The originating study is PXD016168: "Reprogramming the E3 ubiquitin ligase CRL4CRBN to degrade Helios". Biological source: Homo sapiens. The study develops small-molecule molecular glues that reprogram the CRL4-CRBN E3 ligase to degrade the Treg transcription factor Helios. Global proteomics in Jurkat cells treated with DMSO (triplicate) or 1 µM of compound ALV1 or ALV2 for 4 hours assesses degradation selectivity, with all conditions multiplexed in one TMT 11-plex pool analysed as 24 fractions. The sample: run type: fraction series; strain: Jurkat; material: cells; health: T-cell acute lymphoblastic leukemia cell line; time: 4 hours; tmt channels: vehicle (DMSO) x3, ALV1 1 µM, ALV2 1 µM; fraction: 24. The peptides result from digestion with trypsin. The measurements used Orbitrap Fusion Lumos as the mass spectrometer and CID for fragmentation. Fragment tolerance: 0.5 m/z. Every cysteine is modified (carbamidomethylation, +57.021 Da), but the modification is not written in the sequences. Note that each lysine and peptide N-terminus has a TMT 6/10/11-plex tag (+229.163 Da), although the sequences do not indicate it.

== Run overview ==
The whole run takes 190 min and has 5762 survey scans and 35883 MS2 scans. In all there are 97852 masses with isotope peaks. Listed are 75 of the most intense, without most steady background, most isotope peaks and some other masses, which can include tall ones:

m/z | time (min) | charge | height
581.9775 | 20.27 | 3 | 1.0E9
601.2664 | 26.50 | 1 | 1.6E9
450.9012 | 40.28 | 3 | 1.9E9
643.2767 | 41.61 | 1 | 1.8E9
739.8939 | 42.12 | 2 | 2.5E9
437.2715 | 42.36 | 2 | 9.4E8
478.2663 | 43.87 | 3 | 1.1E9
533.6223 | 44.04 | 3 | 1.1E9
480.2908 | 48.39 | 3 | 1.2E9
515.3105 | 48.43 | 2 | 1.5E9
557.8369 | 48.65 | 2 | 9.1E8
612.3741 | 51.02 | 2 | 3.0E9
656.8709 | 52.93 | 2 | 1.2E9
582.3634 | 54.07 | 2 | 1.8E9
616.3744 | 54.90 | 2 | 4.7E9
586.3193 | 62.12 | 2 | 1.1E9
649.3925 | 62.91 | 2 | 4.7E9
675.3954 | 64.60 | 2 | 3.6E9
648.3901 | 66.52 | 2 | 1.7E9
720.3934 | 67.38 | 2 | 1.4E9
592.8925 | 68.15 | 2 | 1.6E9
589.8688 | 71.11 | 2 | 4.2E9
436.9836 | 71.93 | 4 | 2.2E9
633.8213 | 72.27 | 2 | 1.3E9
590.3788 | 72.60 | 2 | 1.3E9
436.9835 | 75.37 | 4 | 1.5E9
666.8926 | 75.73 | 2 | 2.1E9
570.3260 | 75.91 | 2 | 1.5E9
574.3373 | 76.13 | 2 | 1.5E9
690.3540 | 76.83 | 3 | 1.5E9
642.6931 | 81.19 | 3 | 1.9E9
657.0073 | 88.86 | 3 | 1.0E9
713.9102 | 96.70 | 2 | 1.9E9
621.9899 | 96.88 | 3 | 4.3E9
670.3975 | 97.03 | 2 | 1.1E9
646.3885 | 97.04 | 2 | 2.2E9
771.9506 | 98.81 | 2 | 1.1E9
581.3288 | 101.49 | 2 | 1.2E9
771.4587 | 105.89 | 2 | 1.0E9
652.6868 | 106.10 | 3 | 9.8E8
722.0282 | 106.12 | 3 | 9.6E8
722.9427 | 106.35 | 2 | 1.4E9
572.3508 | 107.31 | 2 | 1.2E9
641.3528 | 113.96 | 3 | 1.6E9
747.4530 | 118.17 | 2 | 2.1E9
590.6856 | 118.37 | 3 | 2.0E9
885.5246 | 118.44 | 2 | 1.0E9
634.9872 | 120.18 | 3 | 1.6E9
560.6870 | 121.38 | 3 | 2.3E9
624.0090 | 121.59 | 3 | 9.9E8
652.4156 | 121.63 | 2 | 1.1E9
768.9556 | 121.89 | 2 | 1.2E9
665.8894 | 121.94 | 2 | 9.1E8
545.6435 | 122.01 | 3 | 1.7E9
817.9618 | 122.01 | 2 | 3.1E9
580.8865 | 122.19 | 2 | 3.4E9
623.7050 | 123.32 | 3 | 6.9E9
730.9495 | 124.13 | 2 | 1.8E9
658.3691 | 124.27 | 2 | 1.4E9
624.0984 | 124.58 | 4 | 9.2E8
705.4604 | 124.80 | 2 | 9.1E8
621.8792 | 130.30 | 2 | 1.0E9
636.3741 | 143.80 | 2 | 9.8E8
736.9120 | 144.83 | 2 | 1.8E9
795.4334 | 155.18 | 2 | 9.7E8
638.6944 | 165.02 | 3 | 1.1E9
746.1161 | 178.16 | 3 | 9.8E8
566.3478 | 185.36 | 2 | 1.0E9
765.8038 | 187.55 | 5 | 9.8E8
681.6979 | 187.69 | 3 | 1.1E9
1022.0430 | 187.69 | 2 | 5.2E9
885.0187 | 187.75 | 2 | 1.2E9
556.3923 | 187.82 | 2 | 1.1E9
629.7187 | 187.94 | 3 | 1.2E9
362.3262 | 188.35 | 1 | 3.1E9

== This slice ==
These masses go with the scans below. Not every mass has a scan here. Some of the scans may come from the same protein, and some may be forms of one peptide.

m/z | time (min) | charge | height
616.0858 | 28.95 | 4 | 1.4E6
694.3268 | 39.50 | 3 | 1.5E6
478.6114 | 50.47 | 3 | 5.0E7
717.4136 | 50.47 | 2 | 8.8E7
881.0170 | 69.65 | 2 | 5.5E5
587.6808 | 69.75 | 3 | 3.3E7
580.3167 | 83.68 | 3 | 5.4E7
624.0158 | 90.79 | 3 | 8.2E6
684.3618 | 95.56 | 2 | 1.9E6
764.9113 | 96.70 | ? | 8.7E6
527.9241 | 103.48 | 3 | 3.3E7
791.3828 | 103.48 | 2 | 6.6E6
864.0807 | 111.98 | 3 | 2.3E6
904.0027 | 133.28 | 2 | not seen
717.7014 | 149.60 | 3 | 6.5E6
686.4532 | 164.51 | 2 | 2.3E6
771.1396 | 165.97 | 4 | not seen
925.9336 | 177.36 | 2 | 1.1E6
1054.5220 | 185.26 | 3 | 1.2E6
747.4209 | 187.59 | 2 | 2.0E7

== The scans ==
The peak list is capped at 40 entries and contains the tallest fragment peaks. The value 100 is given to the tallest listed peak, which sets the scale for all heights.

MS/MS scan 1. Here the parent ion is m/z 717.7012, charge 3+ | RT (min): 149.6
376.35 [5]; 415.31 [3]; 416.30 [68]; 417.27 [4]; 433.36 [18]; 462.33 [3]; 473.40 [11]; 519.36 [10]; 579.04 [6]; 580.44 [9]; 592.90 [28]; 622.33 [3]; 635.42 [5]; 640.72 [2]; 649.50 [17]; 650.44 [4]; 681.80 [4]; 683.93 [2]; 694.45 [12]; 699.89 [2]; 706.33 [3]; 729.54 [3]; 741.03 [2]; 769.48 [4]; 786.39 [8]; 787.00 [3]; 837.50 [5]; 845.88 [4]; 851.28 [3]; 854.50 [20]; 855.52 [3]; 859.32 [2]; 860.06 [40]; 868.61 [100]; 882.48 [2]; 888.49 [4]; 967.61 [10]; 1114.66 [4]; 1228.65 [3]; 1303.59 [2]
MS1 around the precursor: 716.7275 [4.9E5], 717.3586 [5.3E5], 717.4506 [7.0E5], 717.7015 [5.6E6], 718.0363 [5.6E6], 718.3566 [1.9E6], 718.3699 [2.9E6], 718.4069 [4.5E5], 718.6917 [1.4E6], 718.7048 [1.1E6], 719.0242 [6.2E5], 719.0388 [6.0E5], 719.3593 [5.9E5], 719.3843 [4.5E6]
Candidate sequences:
1. ADPHCLNFLCNFGK (confidence 0.99)
From: Integrin alpha-4 (ITGA4, P13612)
What each peak is: y1 at 376.35; y2 at 433.36; y3 at 580.44; y4 at 694.45; y5 at 854.50; y6 at 967.61; y7 at 1114.66; y8 at 1228.65; y12++ at 868.61; b2 at 416.30; b4 at 650.44; b6++ at 462.33; b7++ at 519.36; b8++ at 592.90; b9++ at 649.50; b10++ at 729.54; b11++ at 786.39; b12++ at 860.06; b13++ at 888.49; y2-H2O at 415.31; y5-NH3 at 837.50; b2 isotope at 417.27; y5 isotope at 855.52

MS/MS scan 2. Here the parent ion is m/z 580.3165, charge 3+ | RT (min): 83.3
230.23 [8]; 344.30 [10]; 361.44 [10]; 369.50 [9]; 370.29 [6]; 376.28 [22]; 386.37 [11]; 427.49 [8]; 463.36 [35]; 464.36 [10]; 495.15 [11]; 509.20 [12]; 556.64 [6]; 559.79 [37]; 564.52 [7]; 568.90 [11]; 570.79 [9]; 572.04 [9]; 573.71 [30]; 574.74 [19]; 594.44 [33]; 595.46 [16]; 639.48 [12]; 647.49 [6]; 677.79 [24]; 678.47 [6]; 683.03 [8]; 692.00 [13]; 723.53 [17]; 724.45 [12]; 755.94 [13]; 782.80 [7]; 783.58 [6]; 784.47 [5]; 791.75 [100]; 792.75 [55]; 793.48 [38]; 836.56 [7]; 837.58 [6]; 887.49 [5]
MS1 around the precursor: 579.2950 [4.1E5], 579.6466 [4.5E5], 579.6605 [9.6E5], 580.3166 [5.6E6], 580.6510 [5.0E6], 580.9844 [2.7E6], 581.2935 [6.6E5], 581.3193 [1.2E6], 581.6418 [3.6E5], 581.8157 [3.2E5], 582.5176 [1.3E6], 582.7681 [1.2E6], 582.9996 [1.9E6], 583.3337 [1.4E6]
Candidate sequences:
1. RPPWSYEMSK (confidence 0.99)
From: Guanine nucleotide-binding protein-like 1 (GNL1, P36915)
What each peak is: y1 at 376.28; y2 at 463.36; y3 at 594.44; y4 at 723.53; y9++ at 677.79; b1 at 386.37; b5++ at 427.49; b6++ at 509.20; b5-NH3 at 836.56; b7-H2O++ at 564.52; y2 isotope at 464.36; y3 isotope at 595.46

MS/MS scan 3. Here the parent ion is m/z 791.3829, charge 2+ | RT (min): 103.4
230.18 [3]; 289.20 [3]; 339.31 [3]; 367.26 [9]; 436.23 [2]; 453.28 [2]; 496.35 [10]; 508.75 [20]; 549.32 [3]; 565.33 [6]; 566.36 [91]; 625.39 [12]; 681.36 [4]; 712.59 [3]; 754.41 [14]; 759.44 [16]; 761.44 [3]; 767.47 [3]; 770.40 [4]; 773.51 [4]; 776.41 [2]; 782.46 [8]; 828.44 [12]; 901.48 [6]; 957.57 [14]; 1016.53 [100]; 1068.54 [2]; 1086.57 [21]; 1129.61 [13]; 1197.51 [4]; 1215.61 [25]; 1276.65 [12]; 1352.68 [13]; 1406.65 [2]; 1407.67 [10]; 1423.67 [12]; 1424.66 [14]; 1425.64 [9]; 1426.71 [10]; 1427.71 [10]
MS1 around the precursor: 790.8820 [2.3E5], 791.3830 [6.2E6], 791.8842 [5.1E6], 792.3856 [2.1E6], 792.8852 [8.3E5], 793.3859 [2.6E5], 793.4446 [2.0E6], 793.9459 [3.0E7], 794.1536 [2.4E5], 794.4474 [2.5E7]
Candidate sequences:
1. HEEEFDLFMR (confidence 0.99)
From: SWI/SNF-related matrix-associated actin-dependent regulator of chromatin subfamily A member 4 (SMARCA4, P51532)
What each peak is: y3 at 453.28; y4 at 566.36; y5 at 681.36; y6 at 828.44; y7 at 957.57; y8 at 1086.57; y9 at 1215.61; b1 at 367.26; b2 at 496.35; b3 at 625.39; b4 at 754.41; b5 at 901.48; b6 at 1016.53; b6++ at 508.75; b7 at 1129.61; b7++ at 565.33; b8 at 1276.65; b9 at 1407.67; y2-NH3 at 289.20; y3-NH3 at 436.23; y4-NH3 at 549.32; y8-H2O at 1068.54; y9-H2O at 1197.51; a1 at 339.31; p-H2O++ at 782.46

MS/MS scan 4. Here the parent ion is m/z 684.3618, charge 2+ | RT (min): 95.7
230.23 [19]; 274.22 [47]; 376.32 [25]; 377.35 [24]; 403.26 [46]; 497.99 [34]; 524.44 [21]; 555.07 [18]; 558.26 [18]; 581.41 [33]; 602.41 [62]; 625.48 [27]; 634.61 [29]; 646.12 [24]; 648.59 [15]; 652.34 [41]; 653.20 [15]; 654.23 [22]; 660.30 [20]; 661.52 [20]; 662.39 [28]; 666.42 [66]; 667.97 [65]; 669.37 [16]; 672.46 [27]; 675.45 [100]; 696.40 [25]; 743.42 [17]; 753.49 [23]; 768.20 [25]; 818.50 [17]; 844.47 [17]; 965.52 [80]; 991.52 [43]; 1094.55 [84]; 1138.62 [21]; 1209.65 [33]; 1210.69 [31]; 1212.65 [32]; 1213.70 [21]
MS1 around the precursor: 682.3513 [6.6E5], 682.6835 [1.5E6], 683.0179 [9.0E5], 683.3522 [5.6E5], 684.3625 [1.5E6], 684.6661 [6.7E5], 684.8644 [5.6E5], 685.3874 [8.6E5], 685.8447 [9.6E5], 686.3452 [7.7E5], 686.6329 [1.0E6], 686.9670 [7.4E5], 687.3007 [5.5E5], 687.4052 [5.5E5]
Candidate sequences:
1. FFTAGPDEVR (confidence 0.99)
From: Obg-like ATPase 1 (OLA1, Q9NTK5)
What each peak is: y2 at 274.22; y3 at 403.26; y6 at 672.46; y7 at 743.42; y8 at 844.47; y9 at 991.52; b2 at 524.44; b3 at 625.48; b4 at 696.40; b5 at 753.49; b7 at 965.52; b8 at 1094.55; p-H2O++ at 675.45

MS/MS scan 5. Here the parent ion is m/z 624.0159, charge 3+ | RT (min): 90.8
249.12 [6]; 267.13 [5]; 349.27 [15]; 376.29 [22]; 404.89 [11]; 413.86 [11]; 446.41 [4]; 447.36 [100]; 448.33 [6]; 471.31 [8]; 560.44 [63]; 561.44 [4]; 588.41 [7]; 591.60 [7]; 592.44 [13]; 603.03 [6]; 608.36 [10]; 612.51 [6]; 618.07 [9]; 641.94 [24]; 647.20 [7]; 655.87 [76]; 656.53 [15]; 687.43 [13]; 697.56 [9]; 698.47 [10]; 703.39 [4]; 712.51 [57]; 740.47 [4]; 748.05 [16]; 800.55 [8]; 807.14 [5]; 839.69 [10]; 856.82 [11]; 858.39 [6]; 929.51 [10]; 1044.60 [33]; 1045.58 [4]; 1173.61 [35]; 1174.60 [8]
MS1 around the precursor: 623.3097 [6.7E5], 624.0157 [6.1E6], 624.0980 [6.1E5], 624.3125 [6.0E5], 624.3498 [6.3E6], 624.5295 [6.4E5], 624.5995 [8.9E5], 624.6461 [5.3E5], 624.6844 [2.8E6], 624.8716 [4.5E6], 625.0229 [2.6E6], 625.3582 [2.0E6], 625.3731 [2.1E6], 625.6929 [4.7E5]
Candidate sequences:
1. NLTELEDEHLAK (confidence 0.99)
From: Nuclear valosin-containing protein-like (NVL, O15381)
What each peak is: y1 at 376.29; y2 at 447.36; y3 at 560.44; y4 at 697.56; y4++ at 349.27; y5++ at 413.86; y6++ at 471.31; y8++ at 592.44; b4 at 687.43; b5 at 800.55; b6 at 929.51; b7 at 1044.60; b8 at 1173.61; b9++ at 655.87; b10++ at 712.51; b11++ at 748.05; y10-H2O++ at 698.47; b10-H2O++ at 703.39; p-H2O+++ at 618.07; y2 isotope at 448.33; y3 isotope at 561.44; b7 isotope at 1045.58; b8 isotope at 1174.60

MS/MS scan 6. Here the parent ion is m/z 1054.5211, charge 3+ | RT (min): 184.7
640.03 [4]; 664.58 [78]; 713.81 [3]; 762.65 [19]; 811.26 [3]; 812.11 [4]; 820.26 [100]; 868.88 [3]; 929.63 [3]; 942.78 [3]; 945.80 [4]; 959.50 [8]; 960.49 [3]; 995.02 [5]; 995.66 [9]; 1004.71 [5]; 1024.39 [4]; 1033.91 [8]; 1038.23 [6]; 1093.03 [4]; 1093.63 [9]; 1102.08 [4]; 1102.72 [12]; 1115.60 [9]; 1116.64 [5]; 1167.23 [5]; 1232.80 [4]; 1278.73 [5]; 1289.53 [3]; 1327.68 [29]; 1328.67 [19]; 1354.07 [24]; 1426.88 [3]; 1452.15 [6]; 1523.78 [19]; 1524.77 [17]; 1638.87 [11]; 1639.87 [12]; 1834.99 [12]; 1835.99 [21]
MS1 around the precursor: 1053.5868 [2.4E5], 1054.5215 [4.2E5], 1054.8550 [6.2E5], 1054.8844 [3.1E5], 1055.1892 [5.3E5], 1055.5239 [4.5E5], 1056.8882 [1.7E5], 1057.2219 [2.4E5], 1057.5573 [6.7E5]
Candidate sequences:
1. LLSQEEGEYFNVPVPPEGSEANEELR (confidence 0.90)
From: Protein kinase C beta type (PRKCB, P05771)
What each peak is: y9 at 1004.71; y12 at 1327.68; y12++ at 664.58; y13 at 1426.88; y13++ at 713.81; y14 at 1523.78; y14++ at 762.65; y15++ at 812.11; y17++ at 942.78; y24++ at 1354.07; b6 at 929.63; b8 at 1115.60; b9 at 1278.73; b12 at 1638.87; b12++ at 820.26; b14 at 1834.99; b8 isotope at 1116.64; y12 isotope at 1328.67; y14 isotope at 1524.77; b12 isotope at 1639.87

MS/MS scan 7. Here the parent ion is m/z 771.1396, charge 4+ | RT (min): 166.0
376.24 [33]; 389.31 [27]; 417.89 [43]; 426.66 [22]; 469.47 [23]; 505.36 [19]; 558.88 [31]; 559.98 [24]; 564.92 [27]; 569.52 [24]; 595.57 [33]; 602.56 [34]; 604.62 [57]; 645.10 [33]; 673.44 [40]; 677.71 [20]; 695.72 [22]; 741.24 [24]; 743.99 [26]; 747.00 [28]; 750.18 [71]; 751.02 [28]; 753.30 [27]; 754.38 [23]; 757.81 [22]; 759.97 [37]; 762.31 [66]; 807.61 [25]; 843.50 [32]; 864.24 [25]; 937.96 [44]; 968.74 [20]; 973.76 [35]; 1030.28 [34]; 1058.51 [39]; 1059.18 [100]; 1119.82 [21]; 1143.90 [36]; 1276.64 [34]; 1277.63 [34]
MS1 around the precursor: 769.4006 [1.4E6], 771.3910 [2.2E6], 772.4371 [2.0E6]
Candidate sequences:
1. GAHN[Deamidated]GQGLGNAFLSHISACDGIFHLTR isolated at M+1 (confidence 0.85)
From: Obg-like ATPase 1 (OLA1, Q9NTK5)
What each peak is: y3 at 389.31; y5 at 673.44; y7 at 843.50; y11 at 1276.64; y12++ at 695.72; y14++ at 807.61; y15++ at 864.24; y18++ at 1030.28; y19++ at 1058.51; y20+++ at 743.99; y21++ at 1143.90; b7++ at 426.66; b11++ at 604.62; b12++ at 677.71; b15+++ at 564.92; b16+++ at 602.56; b20++ at 1119.82; b20+++ at 747.00

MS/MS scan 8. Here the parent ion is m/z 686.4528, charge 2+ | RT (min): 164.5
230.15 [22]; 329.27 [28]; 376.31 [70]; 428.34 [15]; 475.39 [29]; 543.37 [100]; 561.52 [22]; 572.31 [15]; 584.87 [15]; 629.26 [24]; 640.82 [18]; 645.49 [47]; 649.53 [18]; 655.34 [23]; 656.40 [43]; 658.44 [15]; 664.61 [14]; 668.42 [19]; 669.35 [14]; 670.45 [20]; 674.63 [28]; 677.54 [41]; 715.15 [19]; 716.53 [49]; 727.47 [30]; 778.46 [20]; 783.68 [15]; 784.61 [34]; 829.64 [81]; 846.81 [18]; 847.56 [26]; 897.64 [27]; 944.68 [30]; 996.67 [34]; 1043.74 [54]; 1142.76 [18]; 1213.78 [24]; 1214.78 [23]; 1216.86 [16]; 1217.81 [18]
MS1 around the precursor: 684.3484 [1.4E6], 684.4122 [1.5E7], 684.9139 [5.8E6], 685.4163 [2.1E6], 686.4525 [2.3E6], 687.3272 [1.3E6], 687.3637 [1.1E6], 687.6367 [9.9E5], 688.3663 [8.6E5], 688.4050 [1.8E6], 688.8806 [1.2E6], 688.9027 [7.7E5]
Candidate sequences:
1. VVDIAGLVK (confidence 0.99)
From: Obg-like ATPase 1 (OLA1, Q9NTK5)
What each peak is: y1 at 376.31; y2 at 475.39; y4 at 645.49; y5 at 716.53; y6 at 829.64; y7 at 944.68; y8 at 1043.74; b1 at 329.27; b2 at 428.34; b3 at 543.37; b4 at 656.40; b5 at 727.47; b6 at 784.61; b7 at 897.64; b8 at 996.67; p-H2O++ at 677.54

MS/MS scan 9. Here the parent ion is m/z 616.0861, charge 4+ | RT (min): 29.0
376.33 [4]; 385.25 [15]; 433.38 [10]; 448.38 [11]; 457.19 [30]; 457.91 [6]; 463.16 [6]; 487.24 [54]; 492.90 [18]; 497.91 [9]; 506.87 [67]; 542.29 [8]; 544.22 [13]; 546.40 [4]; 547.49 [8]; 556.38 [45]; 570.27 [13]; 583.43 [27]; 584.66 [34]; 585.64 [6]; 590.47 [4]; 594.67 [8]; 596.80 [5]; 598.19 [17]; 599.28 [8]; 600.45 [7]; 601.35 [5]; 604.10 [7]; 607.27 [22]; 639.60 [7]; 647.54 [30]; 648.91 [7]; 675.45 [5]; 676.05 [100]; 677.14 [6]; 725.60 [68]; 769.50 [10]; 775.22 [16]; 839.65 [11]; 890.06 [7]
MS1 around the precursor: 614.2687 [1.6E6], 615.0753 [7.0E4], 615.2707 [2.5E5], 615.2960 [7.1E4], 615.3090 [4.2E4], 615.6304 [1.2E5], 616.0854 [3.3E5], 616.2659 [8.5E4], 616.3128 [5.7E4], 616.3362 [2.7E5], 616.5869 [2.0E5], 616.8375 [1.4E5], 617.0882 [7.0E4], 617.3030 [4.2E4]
Candidate sequences:
1. SQHTTEVVGGAPQHEQIGK (confidence 0.99)
From: Integrin alpha-4 (ITGA4, P13612)
What each peak is: y1 at 376.33; y2 at 433.38; y3 at 546.40; y8++ at 583.43; y10++ at 647.54; y11++ at 676.05; y12++ at 725.60; y13++ at 775.22; y14++ at 839.65; y15++ at 890.06; b6++ at 457.19; b7++ at 506.87; b8++ at 556.38; b9++ at 584.66; b11++ at 648.91

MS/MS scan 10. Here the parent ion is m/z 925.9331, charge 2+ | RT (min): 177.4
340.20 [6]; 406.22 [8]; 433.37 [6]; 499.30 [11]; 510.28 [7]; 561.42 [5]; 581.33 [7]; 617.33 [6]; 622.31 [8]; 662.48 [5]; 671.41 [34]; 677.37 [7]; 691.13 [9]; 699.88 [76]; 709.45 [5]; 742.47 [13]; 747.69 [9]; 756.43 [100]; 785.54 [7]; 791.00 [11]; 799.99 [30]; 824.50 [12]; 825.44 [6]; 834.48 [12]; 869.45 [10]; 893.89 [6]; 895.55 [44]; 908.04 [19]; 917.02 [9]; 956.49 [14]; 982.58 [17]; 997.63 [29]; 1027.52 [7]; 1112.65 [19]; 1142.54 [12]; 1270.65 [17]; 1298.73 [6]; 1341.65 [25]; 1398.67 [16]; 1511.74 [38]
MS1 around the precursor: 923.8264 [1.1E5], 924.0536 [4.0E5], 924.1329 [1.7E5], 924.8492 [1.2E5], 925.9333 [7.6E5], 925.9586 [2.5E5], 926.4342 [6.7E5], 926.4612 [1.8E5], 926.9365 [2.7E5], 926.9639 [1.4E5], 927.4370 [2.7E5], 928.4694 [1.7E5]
Candidate sequences:
1. FGENFASCQAGISSF (confidence 0.99)
From: Integrin alpha-4 (ITGA4, P13612)
What each peak is: y3 at 340.20; y5 at 510.28; y6 at 581.33; y7 at 709.45; y8 at 869.45; y9 at 956.49; y10 at 1027.52; b4 at 677.37; b5 at 824.50; b6 at 895.55; b7 at 982.58; b8 at 1142.54; b9 at 1270.65; b10 at 1341.65; b11 at 1398.67; b12 at 1511.74; a2 at 406.22; p-H2O++ at 917.02; b5 isotope at 825.44

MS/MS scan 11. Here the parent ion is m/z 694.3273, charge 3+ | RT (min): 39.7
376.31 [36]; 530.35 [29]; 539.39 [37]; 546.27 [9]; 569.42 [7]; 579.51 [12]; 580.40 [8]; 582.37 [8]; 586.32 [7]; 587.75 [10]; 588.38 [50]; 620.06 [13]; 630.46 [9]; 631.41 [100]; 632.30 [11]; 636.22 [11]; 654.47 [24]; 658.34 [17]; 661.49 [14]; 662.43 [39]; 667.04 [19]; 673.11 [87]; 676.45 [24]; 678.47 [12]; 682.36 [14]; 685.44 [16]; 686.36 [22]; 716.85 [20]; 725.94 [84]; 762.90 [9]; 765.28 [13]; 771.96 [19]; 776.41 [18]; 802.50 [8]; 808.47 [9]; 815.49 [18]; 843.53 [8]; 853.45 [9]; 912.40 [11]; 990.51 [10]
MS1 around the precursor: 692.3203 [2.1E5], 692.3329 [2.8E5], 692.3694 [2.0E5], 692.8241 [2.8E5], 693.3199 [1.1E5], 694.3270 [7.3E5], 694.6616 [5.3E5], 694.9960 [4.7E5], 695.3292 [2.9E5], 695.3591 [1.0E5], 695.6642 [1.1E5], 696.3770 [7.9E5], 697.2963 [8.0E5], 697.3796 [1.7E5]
Candidate sequences:
1. NSVTPDMM[Dioxidation]EEM[Oxidation]YK (confidence 0.55)
2. NSVTPDM[Dioxidation]MEEM[Oxidation]YK (confidence 0.35)
From: Large ribosomal subunit protein uL18 (RPL5, P46777)
What each peak is (best match): y1 at 376.31; y2 at 539.39; y3 at 686.36; y4 at 815.49; y7++ at 620.06; y9++ at 725.94; y10++ at 776.41; b3 at 530.35; b4 at 631.41; b6 at 843.53; b8++ at 569.42; b11++ at 771.96; b12++ at 853.45; b11-H2O++ at 762.90; b4 isotope at 632.30

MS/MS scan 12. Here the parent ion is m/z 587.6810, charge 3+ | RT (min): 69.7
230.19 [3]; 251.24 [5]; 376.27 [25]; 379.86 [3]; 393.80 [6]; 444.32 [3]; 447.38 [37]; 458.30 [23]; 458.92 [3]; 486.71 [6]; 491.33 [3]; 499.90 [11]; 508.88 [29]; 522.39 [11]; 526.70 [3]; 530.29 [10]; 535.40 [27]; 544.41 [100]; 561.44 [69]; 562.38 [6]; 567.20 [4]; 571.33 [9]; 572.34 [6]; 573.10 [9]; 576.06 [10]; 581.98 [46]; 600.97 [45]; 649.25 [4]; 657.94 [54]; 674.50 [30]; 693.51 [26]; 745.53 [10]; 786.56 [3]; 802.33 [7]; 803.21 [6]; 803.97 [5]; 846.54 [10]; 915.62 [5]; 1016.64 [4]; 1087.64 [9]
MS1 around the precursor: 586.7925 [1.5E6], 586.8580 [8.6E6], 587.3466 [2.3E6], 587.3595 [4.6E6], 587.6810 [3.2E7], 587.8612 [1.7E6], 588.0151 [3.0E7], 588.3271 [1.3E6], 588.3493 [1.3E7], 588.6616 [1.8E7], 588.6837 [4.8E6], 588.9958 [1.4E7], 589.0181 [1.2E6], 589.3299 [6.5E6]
Candidate sequences:
1. RDTALETALNAK (confidence 0.98)
From: SWI/SNF-related matrix-associated actin-dependent regulator of chromatin subfamily A member 4 (SMARCA4, P51532)
What each peak is: y1 at 376.27; y2 at 447.38; y3 at 561.44; y4 at 674.50; y5 at 745.53; y6 at 846.54; b2++ at 251.24; b5 at 786.56; b5++ at 393.80; b6 at 915.62; b6++ at 458.30; b7 at 1016.64; b7++ at 508.88; b8 at 1087.64; b8++ at 544.41; b9++ at 600.97; b10++ at 657.94; b11++ at 693.51; y9-H2O++ at 571.33; b7-H2O++ at 499.90; b8-H2O++ at 535.40; p-H2O+++ at 581.98; y3 isotope at 562.38

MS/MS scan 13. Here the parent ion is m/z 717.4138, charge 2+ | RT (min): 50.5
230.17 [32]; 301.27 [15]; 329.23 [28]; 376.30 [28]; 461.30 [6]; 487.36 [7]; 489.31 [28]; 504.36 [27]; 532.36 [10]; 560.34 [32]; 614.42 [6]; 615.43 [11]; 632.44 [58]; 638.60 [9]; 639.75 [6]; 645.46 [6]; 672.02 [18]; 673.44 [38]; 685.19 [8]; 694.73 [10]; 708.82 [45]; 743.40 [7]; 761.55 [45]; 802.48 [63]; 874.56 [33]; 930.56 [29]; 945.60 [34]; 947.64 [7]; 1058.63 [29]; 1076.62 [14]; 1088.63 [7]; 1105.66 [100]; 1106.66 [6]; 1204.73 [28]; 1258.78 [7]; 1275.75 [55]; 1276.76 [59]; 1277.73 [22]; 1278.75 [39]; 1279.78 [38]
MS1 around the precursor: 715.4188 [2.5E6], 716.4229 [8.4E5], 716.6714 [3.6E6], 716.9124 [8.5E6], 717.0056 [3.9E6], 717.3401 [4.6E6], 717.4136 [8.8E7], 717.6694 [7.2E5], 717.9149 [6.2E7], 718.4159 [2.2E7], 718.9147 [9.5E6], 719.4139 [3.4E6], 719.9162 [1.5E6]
Candidate sequences:
1. VCALEQQK (confidence 0.99)
From: Integrin alpha-4 (ITGA4, P13612)
What each peak is: y1 at 376.30; y2 at 504.36; y3 at 632.44; y4 at 761.55; y5 at 874.56; y6 at 945.60; y7 at 1105.66; b1 at 329.23; b2 at 489.31; b3 at 560.34; b4 at 673.44; b5 at 802.48; b6 at 930.56; b7 at 1058.63; y2-NH3 at 487.36; y3-H2O at 614.42; y3-NH3 at 615.43; y4-H2O at 743.40; y7-NH3 at 1088.63; a1 at 301.27; a2 at 461.30; a3 at 532.36; a4 at 645.46; p-H2O++ at 708.82; y7 isotope at 1106.66

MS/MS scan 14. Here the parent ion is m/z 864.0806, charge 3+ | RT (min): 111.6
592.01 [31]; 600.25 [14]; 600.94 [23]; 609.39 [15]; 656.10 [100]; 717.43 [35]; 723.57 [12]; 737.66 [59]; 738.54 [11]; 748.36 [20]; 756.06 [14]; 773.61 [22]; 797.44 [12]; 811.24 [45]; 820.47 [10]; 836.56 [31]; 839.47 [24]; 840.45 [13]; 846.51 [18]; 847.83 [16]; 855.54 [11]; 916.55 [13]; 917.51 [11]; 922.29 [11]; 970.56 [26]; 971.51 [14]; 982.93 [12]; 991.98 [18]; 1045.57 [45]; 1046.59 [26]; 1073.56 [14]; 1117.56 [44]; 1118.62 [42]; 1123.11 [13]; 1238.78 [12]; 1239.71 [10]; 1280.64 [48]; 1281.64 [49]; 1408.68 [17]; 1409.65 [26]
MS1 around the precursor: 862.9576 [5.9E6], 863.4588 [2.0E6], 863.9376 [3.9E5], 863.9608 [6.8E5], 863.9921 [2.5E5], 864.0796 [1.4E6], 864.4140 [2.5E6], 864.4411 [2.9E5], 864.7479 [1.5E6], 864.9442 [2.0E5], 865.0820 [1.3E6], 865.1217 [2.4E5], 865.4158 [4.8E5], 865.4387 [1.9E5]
Candidate sequences:
1. GLCTSPAEHQYFMTEYVATR (confidence 0.99)
From: Mitogen-activated protein kinase 7 (MAPK7, Q13164)
What each peak is: y5 at 609.39; y7 at 839.47; y8 at 970.56; y9 at 1117.56; y10 at 1280.64; y11 at 1408.68; y12++ at 773.61; y15++ at 922.29; b5 at 748.36; b7 at 916.55; b8 at 1045.57; b9++ at 592.01; b10++ at 656.10; b11++ at 737.66; b12++ at 811.24; y7 isotope at 840.45; y8 isotope at 971.51; b8 isotope at 1046.59

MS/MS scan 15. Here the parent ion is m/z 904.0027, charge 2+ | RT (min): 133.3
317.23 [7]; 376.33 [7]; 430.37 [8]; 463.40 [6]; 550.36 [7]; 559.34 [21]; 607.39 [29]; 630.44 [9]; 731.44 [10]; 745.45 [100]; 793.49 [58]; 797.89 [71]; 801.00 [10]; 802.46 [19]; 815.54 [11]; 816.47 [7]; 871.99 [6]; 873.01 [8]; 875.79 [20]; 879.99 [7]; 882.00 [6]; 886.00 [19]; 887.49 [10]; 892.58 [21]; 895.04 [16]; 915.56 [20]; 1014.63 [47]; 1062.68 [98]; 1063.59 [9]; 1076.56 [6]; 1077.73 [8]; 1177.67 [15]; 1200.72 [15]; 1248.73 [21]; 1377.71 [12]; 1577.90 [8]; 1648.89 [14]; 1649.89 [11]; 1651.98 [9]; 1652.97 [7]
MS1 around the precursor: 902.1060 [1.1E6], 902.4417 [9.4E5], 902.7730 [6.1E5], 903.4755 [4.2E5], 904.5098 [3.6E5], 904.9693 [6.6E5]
Candidate sequences:
1. SIQ[Deamidated]ADGLVWGSSK (confidence 0.99)
From: Elongation factor 1-beta (EEF1B2, P24534)
What each peak is: y1 at 376.33; y2 at 463.40; y3 at 550.36; y4 at 607.39; y5 at 793.49; y6 at 892.58; y8 at 1062.68; y9 at 1177.67; y10 at 1248.73; y11 at 1377.71; b1 at 317.23; b2 at 430.37; b3 at 559.34; b4 at 630.44; b5 at 745.45; b6 at 802.46; b7 at 915.56; b8 at 1014.63; b9 at 1200.72; a7 at 887.49; p-H2O++ at 895.04; y8 isotope at 1063.59

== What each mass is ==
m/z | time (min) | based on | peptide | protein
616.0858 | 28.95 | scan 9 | SQHTTEVVGGAPQHEQIGK | ITGA4
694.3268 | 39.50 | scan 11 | NSVTPDMM[Dioxidation]EEM[Oxidation]YK (site uncertain) | RPL5
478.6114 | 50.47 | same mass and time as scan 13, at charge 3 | VCALEQQK | ITGA4
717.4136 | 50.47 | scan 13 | VCALEQQK | ITGA4
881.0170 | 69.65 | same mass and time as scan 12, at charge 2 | RDTALETALNAK | SMARCA4
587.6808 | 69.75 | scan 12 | RDTALETALNAK | SMARCA4
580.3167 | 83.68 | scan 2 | RPPWSYEMSK | GNL1
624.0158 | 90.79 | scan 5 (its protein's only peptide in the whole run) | NLTELEDEHLAK | NVL (rests on one peptide)
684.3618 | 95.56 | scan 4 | FFTAGPDEVR | OLA1
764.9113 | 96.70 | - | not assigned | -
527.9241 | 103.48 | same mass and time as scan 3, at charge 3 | HEEEFDLFMR | SMARCA4
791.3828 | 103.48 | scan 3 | HEEEFDLFMR | SMARCA4
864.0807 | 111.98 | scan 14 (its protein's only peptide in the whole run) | GLCTSPAEHQYFMTEYVATR | MAPK7 (rests on one peptide)
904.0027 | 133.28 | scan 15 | SIQ[Deamidated]ADGLVWGSSK | EEF1B2
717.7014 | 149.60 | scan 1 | ADPHCLNFLCNFGK | ITGA4
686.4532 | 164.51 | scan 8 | VVDIAGLVK | OLA1
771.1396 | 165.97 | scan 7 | GAHN[Deamidated]GQGLGNAFLSHISACDGIFHLTR isolated at M+1 | OLA1
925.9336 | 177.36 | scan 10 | FGENFASCQAGISSF | ITGA4
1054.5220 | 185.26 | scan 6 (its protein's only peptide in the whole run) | LLSQEEGEYFNVPVPPEGSEANEELR | PRKCB (rests on one peptide)
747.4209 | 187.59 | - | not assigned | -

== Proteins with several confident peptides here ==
- Scans 1, 9, 10 and 13: 4 peptides of Integrin alpha-4 (ITGA4, P13612). These scans cover residues 191-205, 262-280, 860-867 and 893-906 of its 1032 residues.
- Scans 3 and 12: 2 peptides of SWI/SNF-related matrix-associated actin-dependent regulator of chromatin subfamily A member 4 (SMARCA4, P51532). These scans cover residues 426-437 and 1309-1318 of its 1647 residues.
- Scans 4, 7 and 8: 3 peptides of Obg-like ATPase 1 (OLA1, Q9NTK5). These scans cover residues 90-125 and 308-317 of its 396 residues.